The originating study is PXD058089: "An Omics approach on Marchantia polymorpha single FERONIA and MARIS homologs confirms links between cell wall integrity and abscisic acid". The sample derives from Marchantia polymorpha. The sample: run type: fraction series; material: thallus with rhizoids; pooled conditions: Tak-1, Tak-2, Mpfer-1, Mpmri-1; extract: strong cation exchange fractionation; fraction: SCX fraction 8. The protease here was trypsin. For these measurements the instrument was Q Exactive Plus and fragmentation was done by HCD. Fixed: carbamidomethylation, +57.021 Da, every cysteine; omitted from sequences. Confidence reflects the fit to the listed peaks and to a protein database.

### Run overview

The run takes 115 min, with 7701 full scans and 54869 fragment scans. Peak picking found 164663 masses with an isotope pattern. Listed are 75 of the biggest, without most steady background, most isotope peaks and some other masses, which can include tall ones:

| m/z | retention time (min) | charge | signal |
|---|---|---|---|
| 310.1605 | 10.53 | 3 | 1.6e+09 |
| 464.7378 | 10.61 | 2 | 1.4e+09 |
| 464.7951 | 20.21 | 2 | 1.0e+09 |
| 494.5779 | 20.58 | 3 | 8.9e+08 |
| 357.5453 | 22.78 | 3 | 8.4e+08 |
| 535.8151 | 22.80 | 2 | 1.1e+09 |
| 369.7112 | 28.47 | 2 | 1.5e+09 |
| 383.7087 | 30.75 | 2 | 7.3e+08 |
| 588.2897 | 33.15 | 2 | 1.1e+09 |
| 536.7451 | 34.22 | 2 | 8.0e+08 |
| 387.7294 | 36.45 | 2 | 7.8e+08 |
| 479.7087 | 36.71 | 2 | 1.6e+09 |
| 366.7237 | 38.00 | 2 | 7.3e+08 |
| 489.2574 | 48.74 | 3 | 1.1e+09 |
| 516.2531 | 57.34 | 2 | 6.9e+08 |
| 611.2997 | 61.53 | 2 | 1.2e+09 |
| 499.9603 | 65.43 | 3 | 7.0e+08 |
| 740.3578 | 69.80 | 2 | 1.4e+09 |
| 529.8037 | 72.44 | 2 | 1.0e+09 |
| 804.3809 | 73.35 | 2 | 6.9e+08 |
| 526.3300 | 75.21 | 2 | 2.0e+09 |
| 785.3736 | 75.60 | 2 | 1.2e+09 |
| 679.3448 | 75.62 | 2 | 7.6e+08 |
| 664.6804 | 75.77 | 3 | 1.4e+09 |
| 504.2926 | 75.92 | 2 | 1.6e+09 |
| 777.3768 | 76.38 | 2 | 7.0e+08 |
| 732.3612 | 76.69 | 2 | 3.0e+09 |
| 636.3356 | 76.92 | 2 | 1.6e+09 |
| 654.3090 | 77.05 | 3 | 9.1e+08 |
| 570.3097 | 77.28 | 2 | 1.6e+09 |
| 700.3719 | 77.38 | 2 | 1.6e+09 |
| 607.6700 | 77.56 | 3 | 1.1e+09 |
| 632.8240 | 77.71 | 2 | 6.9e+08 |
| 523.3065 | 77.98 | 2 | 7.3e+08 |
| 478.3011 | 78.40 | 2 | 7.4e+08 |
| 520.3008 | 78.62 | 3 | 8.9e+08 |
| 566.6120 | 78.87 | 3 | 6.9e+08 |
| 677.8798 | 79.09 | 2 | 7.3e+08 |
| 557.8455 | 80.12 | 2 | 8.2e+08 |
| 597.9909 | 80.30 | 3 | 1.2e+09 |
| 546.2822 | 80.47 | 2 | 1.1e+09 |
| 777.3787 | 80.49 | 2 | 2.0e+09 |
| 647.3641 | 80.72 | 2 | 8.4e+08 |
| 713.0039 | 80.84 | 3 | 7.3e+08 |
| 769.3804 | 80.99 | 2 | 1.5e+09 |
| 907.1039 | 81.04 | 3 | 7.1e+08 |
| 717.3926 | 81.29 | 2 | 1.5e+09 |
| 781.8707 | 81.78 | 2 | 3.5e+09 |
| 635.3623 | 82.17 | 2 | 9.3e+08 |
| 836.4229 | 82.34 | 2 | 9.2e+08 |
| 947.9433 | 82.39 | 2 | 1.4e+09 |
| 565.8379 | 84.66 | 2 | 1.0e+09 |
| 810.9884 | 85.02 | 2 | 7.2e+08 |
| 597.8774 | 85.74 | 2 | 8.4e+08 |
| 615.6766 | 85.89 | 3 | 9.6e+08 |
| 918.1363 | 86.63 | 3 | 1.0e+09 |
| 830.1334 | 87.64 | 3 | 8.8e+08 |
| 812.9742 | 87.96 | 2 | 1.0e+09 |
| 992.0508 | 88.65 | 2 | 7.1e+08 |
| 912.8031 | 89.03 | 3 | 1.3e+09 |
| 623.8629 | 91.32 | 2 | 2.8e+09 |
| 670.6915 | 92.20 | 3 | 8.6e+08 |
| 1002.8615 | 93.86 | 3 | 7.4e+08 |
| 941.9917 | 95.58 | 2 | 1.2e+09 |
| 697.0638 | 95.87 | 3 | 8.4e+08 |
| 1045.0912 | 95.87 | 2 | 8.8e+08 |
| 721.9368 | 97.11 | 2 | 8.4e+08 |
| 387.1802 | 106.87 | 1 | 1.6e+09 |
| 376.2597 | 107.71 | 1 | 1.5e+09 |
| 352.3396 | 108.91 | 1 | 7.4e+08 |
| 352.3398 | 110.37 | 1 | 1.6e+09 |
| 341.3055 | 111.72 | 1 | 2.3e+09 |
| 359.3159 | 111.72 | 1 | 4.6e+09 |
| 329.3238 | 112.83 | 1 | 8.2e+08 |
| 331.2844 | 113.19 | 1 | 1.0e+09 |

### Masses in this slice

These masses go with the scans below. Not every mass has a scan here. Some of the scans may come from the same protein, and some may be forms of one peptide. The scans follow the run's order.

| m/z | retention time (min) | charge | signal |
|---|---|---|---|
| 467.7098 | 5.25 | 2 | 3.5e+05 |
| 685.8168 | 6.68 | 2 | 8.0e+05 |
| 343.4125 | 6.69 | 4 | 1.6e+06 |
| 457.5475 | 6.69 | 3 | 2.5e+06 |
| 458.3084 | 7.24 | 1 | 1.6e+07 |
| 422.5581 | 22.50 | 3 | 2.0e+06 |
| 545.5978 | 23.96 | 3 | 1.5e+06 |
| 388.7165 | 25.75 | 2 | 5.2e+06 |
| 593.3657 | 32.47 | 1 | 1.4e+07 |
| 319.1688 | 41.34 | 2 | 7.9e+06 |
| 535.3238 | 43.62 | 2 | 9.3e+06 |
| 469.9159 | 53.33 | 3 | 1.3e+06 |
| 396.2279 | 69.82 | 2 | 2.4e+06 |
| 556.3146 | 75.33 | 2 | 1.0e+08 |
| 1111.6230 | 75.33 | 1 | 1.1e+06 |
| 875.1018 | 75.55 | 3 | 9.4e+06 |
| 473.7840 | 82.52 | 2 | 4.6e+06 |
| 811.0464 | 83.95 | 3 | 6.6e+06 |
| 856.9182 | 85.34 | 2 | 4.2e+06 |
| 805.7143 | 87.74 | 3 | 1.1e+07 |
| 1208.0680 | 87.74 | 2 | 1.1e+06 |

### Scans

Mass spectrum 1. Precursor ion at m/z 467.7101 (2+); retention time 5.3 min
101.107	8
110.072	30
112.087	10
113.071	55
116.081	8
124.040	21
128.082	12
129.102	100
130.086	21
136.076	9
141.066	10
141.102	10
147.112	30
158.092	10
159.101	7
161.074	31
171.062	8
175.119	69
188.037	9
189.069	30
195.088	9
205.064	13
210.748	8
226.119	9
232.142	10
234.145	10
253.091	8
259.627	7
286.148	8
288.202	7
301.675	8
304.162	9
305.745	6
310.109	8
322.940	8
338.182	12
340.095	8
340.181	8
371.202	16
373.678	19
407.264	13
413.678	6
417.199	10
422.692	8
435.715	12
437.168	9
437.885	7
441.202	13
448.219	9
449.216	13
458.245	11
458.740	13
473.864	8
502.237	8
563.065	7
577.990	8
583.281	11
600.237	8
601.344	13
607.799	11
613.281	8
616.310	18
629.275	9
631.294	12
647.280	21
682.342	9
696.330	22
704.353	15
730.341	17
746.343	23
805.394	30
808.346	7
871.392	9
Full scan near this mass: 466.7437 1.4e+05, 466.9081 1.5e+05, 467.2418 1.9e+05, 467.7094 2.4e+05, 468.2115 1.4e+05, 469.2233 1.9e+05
Ranking:
* GMVEM(ox)HSK, probability 80%
* GM(ox)VEMHSK, probability 10%
Source protein: CCR4-NOT transcription complex subunit 1-like (AXG93_4421s1330, A0A176WFJ4)
Marked peaks (first sequence): y1-H2O at 129.10, a2 at 161.07, H immonium at 110.07, y1 at 147.11, b2 at 189.07, y6 at 746.34, y1-NH3 at 130.09, y5 at 647.28, y6++ at 373.68, y3 at 371.20, y5-CH4SO at 583.28, y2 at 234.15, y5-H2O at 629.28, K immonium at 101.11

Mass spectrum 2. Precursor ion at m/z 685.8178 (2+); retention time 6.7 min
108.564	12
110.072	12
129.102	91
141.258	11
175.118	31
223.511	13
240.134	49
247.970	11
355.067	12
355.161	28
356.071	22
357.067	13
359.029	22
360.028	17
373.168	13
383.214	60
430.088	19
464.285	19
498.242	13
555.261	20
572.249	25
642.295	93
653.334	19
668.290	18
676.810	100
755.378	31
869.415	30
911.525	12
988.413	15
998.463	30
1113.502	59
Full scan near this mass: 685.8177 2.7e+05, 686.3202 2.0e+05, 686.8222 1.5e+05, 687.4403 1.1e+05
Ranking:
* EKDENLSGDHAR, probability 99%
Source protein: DNA topoisomerase 2 (AXG93_3818s1220, A0A176VGU6)
Marked peaks: precursor-H2O++ at 676.81, y6 at 642.30, y3 at 383.21, y10 at 1113.50, b2-H2O at 240.13, y1 at 175.12, y7 at 755.38, y8 at 869.42, y9 at 998.46, b3-H2O at 355.16, y5 at 555.26, b9 at 988.41, b3 at 373.17, y4 at 498.24, H immonium at 110.07

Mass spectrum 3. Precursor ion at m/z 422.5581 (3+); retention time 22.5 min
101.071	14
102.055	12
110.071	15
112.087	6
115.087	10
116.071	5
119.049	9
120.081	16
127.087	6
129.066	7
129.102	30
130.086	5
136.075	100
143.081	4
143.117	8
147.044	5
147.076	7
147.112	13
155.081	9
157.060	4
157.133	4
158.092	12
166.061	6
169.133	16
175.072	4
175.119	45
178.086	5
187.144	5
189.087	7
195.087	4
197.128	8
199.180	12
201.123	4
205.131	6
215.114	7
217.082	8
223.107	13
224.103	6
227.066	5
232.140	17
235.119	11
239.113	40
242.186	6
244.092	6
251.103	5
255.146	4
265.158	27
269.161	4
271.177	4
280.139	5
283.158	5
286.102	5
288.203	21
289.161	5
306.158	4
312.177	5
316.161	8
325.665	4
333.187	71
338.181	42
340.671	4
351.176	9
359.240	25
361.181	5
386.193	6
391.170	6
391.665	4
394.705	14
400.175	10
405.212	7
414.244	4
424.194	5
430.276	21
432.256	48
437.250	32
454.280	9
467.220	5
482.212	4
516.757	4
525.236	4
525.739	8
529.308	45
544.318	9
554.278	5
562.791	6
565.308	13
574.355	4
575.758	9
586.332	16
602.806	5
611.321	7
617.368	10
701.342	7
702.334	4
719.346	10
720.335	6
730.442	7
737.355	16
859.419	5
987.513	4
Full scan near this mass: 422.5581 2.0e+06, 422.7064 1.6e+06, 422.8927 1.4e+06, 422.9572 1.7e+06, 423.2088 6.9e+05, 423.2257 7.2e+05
Ranking:
* SNELHVGPVWK, probability 45%
Source protein: Uncharacterized protein (AXG93_464s1010, A0A176WQI8), if the peptide is right
Marked peaks: y2 at 333.19, y3 at 432.26, y4 at 529.31, y1-H2O at 129.10, y4++ at 265.16, b7 at 737.36, y5 at 586.33, H immonium at 110.07, y1 at 147.11, E immonium at 102.06, b7-H2O at 719.35, y2-NH3 at 316.16, b7-NH3 at 720.34, y1-NH3 at 130.09, y3-H2O at 414.24, b6++ at 340.67
Further peaks fit a co-eluting peptide: YSSEPHKDEANAAIR, 4+, precursor 422.71. Ions: y1 at 175.12, b2 at 251.10, y2 at 288.20, y3 at 359.24, y4 at 430.28, y5 at 544.32, y8 at 859.42, y9 at 987.51

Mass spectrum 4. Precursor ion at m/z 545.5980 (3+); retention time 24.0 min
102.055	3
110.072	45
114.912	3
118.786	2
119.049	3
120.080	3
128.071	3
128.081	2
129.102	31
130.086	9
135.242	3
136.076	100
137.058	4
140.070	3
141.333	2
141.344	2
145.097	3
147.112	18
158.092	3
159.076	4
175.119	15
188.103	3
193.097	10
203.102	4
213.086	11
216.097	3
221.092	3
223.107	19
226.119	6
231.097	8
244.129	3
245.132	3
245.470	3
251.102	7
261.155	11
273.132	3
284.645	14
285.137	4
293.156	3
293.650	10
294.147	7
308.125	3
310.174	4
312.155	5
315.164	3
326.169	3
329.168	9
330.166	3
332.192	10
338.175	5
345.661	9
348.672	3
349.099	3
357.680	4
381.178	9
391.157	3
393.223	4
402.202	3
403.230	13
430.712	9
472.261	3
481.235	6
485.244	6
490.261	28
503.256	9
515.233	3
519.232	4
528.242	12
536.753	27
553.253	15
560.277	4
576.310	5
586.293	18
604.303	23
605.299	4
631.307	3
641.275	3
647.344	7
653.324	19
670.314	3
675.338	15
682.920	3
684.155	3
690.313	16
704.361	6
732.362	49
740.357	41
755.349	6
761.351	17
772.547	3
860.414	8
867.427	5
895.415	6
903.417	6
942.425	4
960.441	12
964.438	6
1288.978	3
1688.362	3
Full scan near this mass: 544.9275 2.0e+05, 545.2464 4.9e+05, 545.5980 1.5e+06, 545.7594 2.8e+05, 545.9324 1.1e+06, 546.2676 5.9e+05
Ranking:
* RTSGTTAGYSYSAANK, probability 99%
Source protein: Cytochrome c domain-containing protein (AXG93_2145s1980, A0A176VYK9)
Marked peaks: Y immonium at 136.08, b8 at 732.36, y7 at 740.36, y1-H2O at 129.10, y5 at 490.26, b6 at 604.30, int YS-CO at 223.11, y6 at 653.32, y1 at 147.11, b6-H2O at 586.29, b7 at 675.34, y4 at 403.23, y9 at 960.44, y2 at 261.16, b6-H2O++ at 293.65, b4-NH3++ at 193.10, y3 at 332.19, b7-H2O++ at 329.17, b5 at 503.26, y1-NH3 at 130.09, int YS at 251.10, a7 at 647.34, b5-H2O at 485.24, b10-H2O at 964.44, b9 at 895.42, y8 at 903.42, a9 at 867.43, a6 at 576.31, b7++ at 338.18, y9-H2O at 942.43, b8-H2O++ at 357.68, int GT at 159.08, int TT at 203.10, int GYS at 308.13, y2-NH3 at 244.13, int GY at 221.09, y3-NH3 at 315.16

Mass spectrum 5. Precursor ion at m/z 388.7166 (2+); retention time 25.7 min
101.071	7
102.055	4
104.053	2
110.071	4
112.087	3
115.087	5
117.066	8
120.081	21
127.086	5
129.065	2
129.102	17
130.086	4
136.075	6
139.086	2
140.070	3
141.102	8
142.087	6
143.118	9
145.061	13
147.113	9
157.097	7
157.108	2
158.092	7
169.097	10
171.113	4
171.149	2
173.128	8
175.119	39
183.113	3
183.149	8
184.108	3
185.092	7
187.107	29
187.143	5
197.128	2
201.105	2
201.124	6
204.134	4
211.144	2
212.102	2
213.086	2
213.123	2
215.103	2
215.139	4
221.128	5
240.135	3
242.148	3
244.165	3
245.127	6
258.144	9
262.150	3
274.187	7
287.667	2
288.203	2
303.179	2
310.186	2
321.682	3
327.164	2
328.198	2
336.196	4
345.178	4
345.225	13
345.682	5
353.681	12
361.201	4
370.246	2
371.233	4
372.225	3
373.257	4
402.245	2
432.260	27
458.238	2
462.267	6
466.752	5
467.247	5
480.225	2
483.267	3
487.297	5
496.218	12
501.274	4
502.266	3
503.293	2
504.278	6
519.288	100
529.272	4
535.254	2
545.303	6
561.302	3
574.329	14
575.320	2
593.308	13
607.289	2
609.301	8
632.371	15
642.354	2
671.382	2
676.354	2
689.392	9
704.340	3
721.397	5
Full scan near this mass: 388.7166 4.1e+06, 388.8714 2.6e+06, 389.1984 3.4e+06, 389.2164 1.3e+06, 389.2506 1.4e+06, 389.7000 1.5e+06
Ranking:
* SGLSSGLR, probability 99%
Source protein: CCR4-NOT transcription complex subunit 1-like (AXG93_4421s1330, A0A176WFJ4)
Marked peaks: y5 at 519.29, y1 at 175.12, y4 at 432.26, y6 at 632.37, y3 at 345.23, b2 at 145.06, y7 at 689.39, b3 at 258.14, a2 at 117.07, y1-NH3 at 158.09, y7-H2O++ at 336.20, y5-H2O at 501.27, b4 at 345.18, R-NH3 immonium at 112.09, y5-NH3 at 502.27, b3-H2O at 240.14, y2 at 288.20, b4-H2O at 327.16, y3-NH3 at 328.20, y7-H2O at 671.38, y1-H2O at 157.11

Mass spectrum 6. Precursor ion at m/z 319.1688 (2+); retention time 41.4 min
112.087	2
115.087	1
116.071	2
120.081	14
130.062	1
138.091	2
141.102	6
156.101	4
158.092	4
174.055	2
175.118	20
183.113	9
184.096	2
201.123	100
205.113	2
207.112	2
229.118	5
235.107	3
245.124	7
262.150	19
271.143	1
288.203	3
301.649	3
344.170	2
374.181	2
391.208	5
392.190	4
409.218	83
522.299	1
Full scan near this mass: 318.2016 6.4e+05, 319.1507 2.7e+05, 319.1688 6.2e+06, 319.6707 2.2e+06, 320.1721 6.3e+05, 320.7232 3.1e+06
Ranking: unidentified

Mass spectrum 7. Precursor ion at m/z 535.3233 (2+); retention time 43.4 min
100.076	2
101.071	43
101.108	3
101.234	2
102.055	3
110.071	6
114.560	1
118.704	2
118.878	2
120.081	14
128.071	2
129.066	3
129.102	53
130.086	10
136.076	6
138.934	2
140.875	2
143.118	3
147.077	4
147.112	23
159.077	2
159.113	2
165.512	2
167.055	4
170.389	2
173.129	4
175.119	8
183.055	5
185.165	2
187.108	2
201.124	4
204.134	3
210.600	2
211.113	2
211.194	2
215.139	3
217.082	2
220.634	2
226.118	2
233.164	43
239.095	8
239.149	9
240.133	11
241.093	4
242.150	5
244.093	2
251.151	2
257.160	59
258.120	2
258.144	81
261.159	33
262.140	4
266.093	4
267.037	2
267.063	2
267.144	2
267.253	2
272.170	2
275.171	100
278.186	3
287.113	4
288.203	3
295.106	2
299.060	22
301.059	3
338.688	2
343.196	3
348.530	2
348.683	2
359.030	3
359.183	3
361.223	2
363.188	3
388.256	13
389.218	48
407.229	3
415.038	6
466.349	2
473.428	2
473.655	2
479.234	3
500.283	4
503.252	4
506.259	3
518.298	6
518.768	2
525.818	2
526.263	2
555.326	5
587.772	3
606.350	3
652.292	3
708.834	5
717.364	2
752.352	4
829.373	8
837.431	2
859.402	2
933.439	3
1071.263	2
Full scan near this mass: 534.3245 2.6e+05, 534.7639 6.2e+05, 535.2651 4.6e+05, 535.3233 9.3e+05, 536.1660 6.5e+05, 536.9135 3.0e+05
Ranking: unidentified

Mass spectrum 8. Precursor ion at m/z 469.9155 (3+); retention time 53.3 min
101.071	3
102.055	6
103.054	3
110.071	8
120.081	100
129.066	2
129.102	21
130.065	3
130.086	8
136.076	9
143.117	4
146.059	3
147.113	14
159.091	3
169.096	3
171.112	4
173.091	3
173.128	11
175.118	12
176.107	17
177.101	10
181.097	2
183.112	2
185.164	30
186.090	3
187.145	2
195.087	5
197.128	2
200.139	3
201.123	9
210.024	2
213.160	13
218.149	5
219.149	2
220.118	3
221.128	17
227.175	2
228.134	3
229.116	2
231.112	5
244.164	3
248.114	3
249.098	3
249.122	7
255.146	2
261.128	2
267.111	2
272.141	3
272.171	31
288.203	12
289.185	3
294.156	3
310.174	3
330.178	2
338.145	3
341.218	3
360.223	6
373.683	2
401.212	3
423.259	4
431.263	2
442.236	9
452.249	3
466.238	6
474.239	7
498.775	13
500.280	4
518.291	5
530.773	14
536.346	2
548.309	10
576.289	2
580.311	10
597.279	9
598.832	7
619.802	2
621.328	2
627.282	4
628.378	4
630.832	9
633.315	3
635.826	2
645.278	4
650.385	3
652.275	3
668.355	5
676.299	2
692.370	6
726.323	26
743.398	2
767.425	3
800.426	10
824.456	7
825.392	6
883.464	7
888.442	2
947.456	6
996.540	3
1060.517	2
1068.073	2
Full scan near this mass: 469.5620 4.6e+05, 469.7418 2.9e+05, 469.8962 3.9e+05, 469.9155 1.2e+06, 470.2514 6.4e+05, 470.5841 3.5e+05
Ranking:
* FTVLM(ox)GDKVEPR, probability 99%
Source protein: DNA topoisomerase 2 (AXG93_3818s1220, A0A176VGU6)
Marked peaks: F immonium at 120.08, y2 at 272.17, a2 at 221.13, y9++ at 530.77, y9-CH4SO++ at 498.78, y1 at 175.12, y10-CH4SO++ at 548.31, y10++ at 580.31, y7 at 800.43, y11++ at 630.83, b2 at 249.12, y11-CH4SO++ at 598.83, y8-CH4SO at 883.46, y8 at 947.46, E immonium at 102.06, b2-H2O at 231.11, y4 at 500.28, y5 at 628.38, y9-CH4SO at 996.54, y3 at 401.21, b3-H2O at 330.18, y6 at 743.40, y2-NH3 at 255.15
Further peaks fit a co-eluting peptide: GFGHVEFDSAAAAK, 3+, precursor 469.56. Ions: y1 at 147.11, y2 at 218.15, y3 at 289.19, y4 at 360.22, y5 at 431.26, y6 at 518.29, b6 at 627.28, y7 at 633.32

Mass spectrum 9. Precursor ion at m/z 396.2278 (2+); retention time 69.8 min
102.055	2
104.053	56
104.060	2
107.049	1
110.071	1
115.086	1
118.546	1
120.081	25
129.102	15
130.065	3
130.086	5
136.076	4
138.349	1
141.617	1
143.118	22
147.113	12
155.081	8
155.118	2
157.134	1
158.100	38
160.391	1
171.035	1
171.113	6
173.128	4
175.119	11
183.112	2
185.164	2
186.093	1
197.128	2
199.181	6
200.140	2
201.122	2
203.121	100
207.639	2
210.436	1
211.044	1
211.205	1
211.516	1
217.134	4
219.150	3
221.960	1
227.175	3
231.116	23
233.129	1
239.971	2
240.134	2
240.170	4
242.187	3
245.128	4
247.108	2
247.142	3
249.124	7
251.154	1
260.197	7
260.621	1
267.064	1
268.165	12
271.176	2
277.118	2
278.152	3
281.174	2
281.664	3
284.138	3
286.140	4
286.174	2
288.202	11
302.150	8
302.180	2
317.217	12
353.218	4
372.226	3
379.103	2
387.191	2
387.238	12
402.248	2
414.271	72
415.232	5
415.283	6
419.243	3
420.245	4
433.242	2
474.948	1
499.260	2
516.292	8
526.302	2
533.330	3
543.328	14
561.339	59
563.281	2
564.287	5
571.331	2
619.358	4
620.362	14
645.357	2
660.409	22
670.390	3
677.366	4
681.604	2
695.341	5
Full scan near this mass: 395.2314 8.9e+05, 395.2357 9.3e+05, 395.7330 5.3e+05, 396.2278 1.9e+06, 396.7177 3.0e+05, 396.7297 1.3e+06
Ranking:
* MVFPGLK, probability 99%
Source protein: Cytochrome c domain-containing protein (AXG93_2145s1980, A0A176VYK9)
Marked peaks: a2 at 203.12, y4 at 414.27, y5 at 561.34, M immonium at 104.05, F immonium at 120.08, b2 at 231.12, int GL-CO at 143.12, y6 at 660.41, y1-H2O at 129.10, y1 at 147.11, y3 at 317.22, int PGL at 268.17, int FPG at 302.15, int PG at 155.08, y2 at 260.20, int GL at 171.11, int FPGL at 415.23, y1-NH3 at 130.09, int FP at 245.13, int FP-CO at 217.13, y2-H2O at 242.19, int VF at 247.14, int VF-CO at 219.15, y4++ at 207.64, y5++ at 281.17

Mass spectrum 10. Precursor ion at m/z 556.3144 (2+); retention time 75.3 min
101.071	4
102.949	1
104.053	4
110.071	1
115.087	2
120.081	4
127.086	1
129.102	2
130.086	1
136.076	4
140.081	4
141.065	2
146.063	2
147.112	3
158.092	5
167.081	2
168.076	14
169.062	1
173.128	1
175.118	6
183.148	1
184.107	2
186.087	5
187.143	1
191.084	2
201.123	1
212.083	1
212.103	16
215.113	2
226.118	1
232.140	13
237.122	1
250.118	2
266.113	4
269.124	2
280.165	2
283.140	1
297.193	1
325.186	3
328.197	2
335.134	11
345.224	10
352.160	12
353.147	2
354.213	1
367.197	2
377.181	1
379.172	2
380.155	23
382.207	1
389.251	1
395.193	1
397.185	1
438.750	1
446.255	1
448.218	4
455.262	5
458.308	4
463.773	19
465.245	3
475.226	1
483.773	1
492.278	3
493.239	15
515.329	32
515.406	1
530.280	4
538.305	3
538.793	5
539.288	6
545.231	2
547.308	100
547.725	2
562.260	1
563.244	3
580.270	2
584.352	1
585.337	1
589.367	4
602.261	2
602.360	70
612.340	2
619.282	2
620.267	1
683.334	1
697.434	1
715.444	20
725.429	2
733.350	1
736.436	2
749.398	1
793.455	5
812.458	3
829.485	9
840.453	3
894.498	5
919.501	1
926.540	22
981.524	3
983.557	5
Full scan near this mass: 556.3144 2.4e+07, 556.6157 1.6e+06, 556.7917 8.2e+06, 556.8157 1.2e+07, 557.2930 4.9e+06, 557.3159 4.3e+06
Ranking:
* QGPNLSGLLGR, probability 99%
Source protein: Cytochrome c domain-containing protein (AXG93_2145s1980, A0A176VYK9)
Marked peaks: precursor-H2O++ at 547.31, y6 at 602.36, y5 at 515.33, b4-NH3 at 380.16, y9 at 926.54, y7 at 715.44, y9++ at 463.77, int PN at 212.10, b5-NH3 at 493.24, b2-H2O at 168.08, y2 at 232.14, y3 at 345.22, y8 at 829.49, y1 at 175.12, y10 at 983.56, b2 at 186.09, a2 at 158.09, y9-NH3++ at 455.26, a1 at 101.07, y4 at 458.31, b3-NH3 at 266.11, int PNL at 325.19, y8-NH3 at 812.46, int PN-CO at 184.11, y3-NH3 at 328.20, int GPN at 269.12, b6-NH3 at 580.27, b4-H2O at 379.17, y2-NH3 at 215.11, b8-H2O at 749.40, int GPNL at 382.21, b2-NH3 at 169.06, y7-H2O at 697.43, b4 at 397.19, int LS-CO at 173.13, int LS at 201.12, y10-NH3++ at 483.77, y6-H2O at 584.35, b3 at 283.14, y6-NH3 at 585.34, b10-H2O at 919.50
Further peaks fit a co-eluting peptide: MSTGFSILTR, 2+, precursor 556.79. Ions: y3 at 389.25, y5 at 589.37, y6 at 736.44, y7 at 793.46, y8 at 894.50

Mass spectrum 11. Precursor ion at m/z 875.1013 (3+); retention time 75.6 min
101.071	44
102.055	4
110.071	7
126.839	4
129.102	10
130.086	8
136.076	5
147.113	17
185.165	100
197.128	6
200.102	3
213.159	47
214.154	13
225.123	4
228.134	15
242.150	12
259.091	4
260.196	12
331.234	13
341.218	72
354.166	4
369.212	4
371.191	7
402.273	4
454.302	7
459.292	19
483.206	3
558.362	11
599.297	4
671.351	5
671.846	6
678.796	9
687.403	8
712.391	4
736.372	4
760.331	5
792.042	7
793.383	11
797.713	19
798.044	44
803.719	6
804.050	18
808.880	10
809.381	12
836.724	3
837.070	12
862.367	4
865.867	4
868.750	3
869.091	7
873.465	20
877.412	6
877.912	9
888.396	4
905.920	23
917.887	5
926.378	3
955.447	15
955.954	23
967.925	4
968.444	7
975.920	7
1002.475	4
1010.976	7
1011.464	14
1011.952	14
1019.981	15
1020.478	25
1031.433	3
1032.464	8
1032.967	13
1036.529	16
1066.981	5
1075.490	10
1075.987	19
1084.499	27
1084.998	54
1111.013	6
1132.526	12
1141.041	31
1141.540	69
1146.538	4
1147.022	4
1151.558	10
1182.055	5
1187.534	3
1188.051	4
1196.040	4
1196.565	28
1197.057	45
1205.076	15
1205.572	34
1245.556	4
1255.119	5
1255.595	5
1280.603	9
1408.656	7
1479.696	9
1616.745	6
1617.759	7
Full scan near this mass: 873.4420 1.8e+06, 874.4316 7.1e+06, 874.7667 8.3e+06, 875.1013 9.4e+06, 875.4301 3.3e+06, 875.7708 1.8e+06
Ranking:
* LVQLEEVGHHAQEDYGEEVGAAIK at M+2, probability 99%
Source protein: AB hydrolase-1 domain-containing protein (AXG93_891s1160, A0A176VK77)
Marked peaks: a2 at 185.17, b3 at 341.22, y21++ isotope at 1141.54, y20++ isotope at 1085.00, b2 at 213.16, y22-NH3++ isotope at 1197.06, Q immonium at 101.07, y22++ isotope at 1205.57, y21++ at 1141.04, y22-NH3++ at 1196.57, y20++ at 1084.50, y19++ isotope at 1020.48, y18++ isotope at 955.95, y17++ at 905.92, y9 at 873.47, y5 at 459.29, y20-NH3++ at 1075.99, y22+++ isotope at 804.05, y1 at 147.11, y10 at 1036.53, y19++ at 1019.98, y18++ at 955.45, int VQ at 228.13, y22++ at 1205.08, y19-NH3++ at 1011.46, b18++ isotope at 1032.97, int QL-CO at 214.15, y3 at 331.23, y2 at 260.20, y15++ isotope at 809.38, y21-NH3++ at 1132.53, int QL at 242.15, y6 at 558.36, b14++ at 793.38, y15++ at 808.88, y20-H2O++ at 1075.49, y11 at 1151.56, y1-H2O at 129.10, y16++ isotope at 877.91, y14 at 1479.70, y12 at 1280.60, y7 at 687.40, b18++ at 1032.46, y1-NH3 at 130.09, b4 at 454.30, int QLE at 371.19, y15 isotope at 1617.76, H immonium at 110.07, precursor-NH3+++ isotope at 869.09, y13 at 1408.66, y19-H2O++ at 1010.98, y15 at 1616.75, y22+++ at 803.72, y16++ at 877.41, Y immonium at 136.08, b12++ at 671.35, y4 at 402.27, int EE at 259.09, b6 at 712.39, E immonium at 102.06, int AQ at 200.10, precursor-NH3+++ at 868.75

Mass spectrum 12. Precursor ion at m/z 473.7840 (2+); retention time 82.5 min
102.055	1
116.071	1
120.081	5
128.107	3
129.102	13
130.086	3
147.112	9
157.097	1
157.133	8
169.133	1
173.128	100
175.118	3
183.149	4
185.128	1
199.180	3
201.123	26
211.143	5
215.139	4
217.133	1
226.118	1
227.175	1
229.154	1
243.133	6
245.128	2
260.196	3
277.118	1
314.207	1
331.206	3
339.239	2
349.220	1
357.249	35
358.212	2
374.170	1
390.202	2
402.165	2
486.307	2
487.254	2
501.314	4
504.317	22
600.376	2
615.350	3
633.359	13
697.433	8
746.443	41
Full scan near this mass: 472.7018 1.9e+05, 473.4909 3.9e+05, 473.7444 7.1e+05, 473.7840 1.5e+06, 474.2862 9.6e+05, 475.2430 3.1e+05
Ranking:
* SLLEFPLK, probability 99%
Source protein: CCR4-NOT transcription complex subunit 1-like (AXG93_4421s1330, A0A176WFJ4)
Marked peaks: a2 at 173.13, y6 at 746.44, y3 at 357.25, b2 at 201.12, y4 at 504.32, y5 at 633.36, y1-H2O at 129.10, y1 at 147.11, int LE at 243.13, F immonium at 120.08, int PL at 211.14, int LE-CO at 215.14, int PL-CO at 183.15, y5-H2O at 615.35, y2 at 260.20, int LL-CO at 199.18, y1-NH3 at 130.09, y3-H2O at 339.24, int FPL at 358.21, int FP at 245.13, int LEFP at 487.25, y4-H2O at 486.31, int LEF at 390.20, int LL at 227.18, b3 at 314.21, int EF at 277.12, E immonium at 102.06, int FP-CO at 217.13, int EFP at 374.17

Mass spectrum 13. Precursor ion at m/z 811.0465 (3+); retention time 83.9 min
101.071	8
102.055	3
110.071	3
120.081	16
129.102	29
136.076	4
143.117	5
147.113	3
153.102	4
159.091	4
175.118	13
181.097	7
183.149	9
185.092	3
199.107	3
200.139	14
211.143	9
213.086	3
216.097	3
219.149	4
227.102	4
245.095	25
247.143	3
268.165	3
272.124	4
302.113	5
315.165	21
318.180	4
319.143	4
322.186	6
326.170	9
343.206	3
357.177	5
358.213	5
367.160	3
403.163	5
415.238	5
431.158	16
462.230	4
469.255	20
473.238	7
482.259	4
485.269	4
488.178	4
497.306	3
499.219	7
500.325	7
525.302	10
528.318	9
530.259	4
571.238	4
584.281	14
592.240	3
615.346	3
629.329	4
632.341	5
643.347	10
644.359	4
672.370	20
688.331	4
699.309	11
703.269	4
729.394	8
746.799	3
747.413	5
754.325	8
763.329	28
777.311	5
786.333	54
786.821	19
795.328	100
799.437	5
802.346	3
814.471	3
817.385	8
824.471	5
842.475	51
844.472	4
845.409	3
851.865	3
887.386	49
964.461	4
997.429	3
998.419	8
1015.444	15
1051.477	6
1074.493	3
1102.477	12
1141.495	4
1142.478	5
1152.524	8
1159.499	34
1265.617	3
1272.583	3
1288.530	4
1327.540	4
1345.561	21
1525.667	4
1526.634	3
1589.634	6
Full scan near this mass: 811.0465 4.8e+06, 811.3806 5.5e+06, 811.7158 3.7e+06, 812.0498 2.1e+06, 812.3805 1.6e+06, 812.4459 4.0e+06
Ranking:
* AKDPLFGLPM(ox)GEGSQTSDDFFR, probability 99%
Source protein: AB hydrolase-1 domain-containing protein (AXG93_891s1160, A0A176VK77)
Marked peaks: y14++ at 795.33, y6 at 786.33, b8 at 842.48, y7 at 887.39, y10 at 1159.50, y14-CH4SO++ at 763.33, int PM(ox) at 245.10, y12 at 1345.56, b3 at 315.17, b6 at 672.37, y3 at 469.26, y14-NH3++ at 786.82, int PM(ox)GE at 431.16, F immonium at 120.08, y8 at 1015.44, y4 at 584.28, b2 at 200.14, y1 at 175.12, y9 at 1102.48, y5 at 699.31, b5 at 525.30, int PL at 211.14, int DPL at 326.17, int PLFGL at 528.32, int PL-CO at 183.15, b7 at 729.39, y8-NH3 at 998.42, Q immonium at 101.07, int DPLF at 473.24, y8-H2O++ at 499.22, y2 at 322.19, b8-H2O at 824.47, int PLF at 358.21, y10-NH3 at 1142.48, int PM(ox)G at 302.11, y10-H2O at 1141.50, int PM(ox)GEG at 488.18, int LFG at 318.18, y12-H2O at 1327.54, y11 at 1288.53, int SQ at 216.10, int DP at 213.09, y8-H2O at 997.43, y15++ at 851.87, y13++ at 746.80, E immonium at 102.06, int DP-CO at 185.09, int GLP at 268.17, a5 at 497.31

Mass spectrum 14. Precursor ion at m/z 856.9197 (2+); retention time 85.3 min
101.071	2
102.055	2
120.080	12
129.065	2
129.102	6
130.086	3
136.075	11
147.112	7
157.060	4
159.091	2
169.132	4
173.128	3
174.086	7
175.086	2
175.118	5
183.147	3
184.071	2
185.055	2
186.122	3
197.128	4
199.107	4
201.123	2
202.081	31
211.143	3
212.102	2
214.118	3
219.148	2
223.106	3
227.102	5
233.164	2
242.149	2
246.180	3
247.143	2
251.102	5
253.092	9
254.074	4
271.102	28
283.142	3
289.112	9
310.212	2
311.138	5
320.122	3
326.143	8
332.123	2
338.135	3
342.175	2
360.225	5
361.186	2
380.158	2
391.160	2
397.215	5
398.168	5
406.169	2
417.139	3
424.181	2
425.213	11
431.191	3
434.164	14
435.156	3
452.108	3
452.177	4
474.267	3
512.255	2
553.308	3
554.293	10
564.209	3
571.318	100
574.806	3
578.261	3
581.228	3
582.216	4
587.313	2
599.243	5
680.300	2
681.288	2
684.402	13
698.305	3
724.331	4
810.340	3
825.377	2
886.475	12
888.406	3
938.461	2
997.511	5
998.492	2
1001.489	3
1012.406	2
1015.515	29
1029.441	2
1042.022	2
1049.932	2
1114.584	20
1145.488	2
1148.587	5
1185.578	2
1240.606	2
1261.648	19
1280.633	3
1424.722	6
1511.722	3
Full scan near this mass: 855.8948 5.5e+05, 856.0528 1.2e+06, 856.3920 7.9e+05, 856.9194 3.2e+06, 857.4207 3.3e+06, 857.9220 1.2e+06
Ranking: no peptide assigned

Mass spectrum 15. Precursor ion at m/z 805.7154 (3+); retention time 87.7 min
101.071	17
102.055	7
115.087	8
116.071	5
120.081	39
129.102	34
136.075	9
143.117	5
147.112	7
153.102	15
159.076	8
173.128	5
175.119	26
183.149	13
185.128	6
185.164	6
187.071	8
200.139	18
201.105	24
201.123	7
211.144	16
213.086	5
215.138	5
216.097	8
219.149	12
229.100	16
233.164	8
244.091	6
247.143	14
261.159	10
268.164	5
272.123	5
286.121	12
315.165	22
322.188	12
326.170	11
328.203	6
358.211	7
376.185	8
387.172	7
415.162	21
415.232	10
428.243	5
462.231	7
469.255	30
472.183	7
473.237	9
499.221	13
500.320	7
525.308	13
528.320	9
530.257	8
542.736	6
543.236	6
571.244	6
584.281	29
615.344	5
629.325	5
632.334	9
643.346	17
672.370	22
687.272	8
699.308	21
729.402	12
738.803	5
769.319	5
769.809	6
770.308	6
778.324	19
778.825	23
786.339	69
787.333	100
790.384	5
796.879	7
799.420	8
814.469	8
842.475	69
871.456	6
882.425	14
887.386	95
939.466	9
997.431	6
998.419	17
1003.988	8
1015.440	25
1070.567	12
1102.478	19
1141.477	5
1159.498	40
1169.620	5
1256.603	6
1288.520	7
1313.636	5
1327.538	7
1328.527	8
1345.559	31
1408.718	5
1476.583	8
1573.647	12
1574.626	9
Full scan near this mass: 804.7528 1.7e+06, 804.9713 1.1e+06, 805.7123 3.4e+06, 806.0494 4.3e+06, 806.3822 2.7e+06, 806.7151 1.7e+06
Relative to scan 13, the neutral mass is about 15.99 Da lighter. The peaks in common include scan 13's y4, y5, y6, y7, y8, y9, y10 and y12. Shifted by that mass, divided by the ion's charge: scan 13's y13++ to 738.80, y14++ to 787.33.
Ranking:
* AKDPLFGLPMGEGSQTSDDFFR, probability 99%
Source protein: AB hydrolase-1 domain-containing protein (AXG93_891s1160, A0A176VK77)
Marked peaks: y14++ at 787.33, y7 at 887.39, y6 at 786.34, b8 at 842.48, y10 at 1159.50, F immonium at 120.08, y12 at 1345.56, y3 at 469.26, y4 at 584.28, y1 at 175.12, y8 at 1015.44, int PM-CO at 201.11, y14-NH3++ at 778.83, b3 at 315.17, b6 at 672.37, y5 at 699.31, int PMGE at 415.16, y9 at 1102.48, y14-H2O++ at 778.32, b2 at 200.14, Q immonium at 101.07, y8-NH3 at 998.42, int PM at 229.10, int PL at 211.14, b5 at 525.31, y8-H2O++ at 499.22, int PL-CO at 183.15, y14 at 1573.65, b10 at 1070.57, int PMG at 286.12, y2 at 322.19, int DPL at 326.17, int LF at 261.16, int PLFG at 415.23, int DPLF at 473.24, int PLFGL at 528.32, int LF-CO at 233.16, int GE-CO at 159.08, int SQ at 216.10, int GE at 187.07, y12-NH3 at 1328.53, E immonium at 102.06, int PLF at 358.21, int PMGEG at 472.18, y12-H2O at 1327.54, y8-H2O at 997.43, y10-H2O++ at 571.24, int GEG at 244.09, y9-NH3++ at 543.24, y9-H2O++ at 542.74, y10-H2O at 1141.48, y6-NH3 at 769.32, int DP at 213.09, y13++ at 738.80, int GLP at 268.16

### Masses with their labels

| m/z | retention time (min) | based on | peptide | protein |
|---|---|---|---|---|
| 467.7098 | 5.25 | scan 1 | GMVEM(ox)HSK (site uncertain) | CCR4-NOT transcription complex subunit 1-like (A0A176WFJ4) |
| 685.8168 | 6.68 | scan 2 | EKDENLSGDHAR | DNA topoisomerase 2 (A0A176VGU6) |
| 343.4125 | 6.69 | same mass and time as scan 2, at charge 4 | EKDENLSGDHAR | DNA topoisomerase 2 (A0A176VGU6) |
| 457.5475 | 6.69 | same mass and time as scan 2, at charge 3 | EKDENLSGDHAR | DNA topoisomerase 2 (A0A176VGU6) |
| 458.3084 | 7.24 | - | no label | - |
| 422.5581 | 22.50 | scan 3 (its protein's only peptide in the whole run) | SNELHVGPVWK (only a guess) | Uncharacterized protein (A0A176WQI8), if the peptide is right (rests on one peptide) |
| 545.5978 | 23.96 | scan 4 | RTSGTTAGYSYSAANK | Cytochrome c domain-containing protein (A0A176VYK9) |
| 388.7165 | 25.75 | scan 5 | SGLSSGLR | CCR4-NOT transcription complex subunit 1-like (A0A176WFJ4) |
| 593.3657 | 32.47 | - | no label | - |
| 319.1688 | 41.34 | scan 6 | no label | - |
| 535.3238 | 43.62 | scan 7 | no label | - |
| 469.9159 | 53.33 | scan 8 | FTVLM(ox)GDKVEPR | DNA topoisomerase 2 (A0A176VGU6) |
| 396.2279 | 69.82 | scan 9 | MVFPGLK | Cytochrome c domain-containing protein (A0A176VYK9) |
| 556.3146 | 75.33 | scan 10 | QGPNLSGLLGR | Cytochrome c domain-containing protein (A0A176VYK9) |
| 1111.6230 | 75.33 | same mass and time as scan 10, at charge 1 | QGPNLSGLLGR | Cytochrome c domain-containing protein (A0A176VYK9) |
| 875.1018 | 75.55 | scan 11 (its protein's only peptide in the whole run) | LVQLEEVGHHAQEDYGEEVGAAIK at M+2 | AB hydrolase-1 domain-containing protein (A0A176VK77) (rests on one peptide) |
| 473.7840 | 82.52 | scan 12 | SLLEFPLK | CCR4-NOT transcription complex subunit 1-like (A0A176WFJ4) |
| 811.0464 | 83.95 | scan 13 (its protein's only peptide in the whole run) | AKDPLFGLPM(ox)GEGSQTSDDFFR | AB hydrolase-1 domain-containing protein (A0A176VK77) (rests on one peptide) |
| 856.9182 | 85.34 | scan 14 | no label | - |
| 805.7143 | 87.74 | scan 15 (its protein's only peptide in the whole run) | AKDPLFGLPMGEGSQTSDDFFR | AB hydrolase-1 domain-containing protein (A0A176VK77) (rests on one peptide) |
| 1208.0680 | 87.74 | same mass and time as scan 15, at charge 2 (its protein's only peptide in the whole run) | AKDPLFGLPMGEGSQTSDDFFR | AB hydrolase-1 domain-containing protein (A0A176VK77) (rests on one peptide) |

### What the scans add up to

- Scans 1, 5 and 12: 3 peptides of CCR4-NOT transcription complex subunit 1-like (AXG93_4421s1330, A0A176WFJ4). These scans cover residues 447-454, 510-517 and 998-1005 of its 2498 residues.
- Scans 2 and 8: 2 peptides of DNA topoisomerase 2 (AXG93_3818s1220, A0A176VGU6). These scans cover residues 477-488 and 762-773 of its 791 residues.
- Scans 4, 9 and 10: 3 peptides of Cytochrome c domain-containing protein (AXG93_2145s1980, A0A176VYK9). These scans cover residues 95-120 and 147-153 of its 171 residues.
- Scans 11, 13 and 15: 2 peptides of AB hydrolase-1 domain-containing protein (AXG93_891s1160, A0A176VK77). These scans cover residues 121-142 and 382-405 of its 416 residues.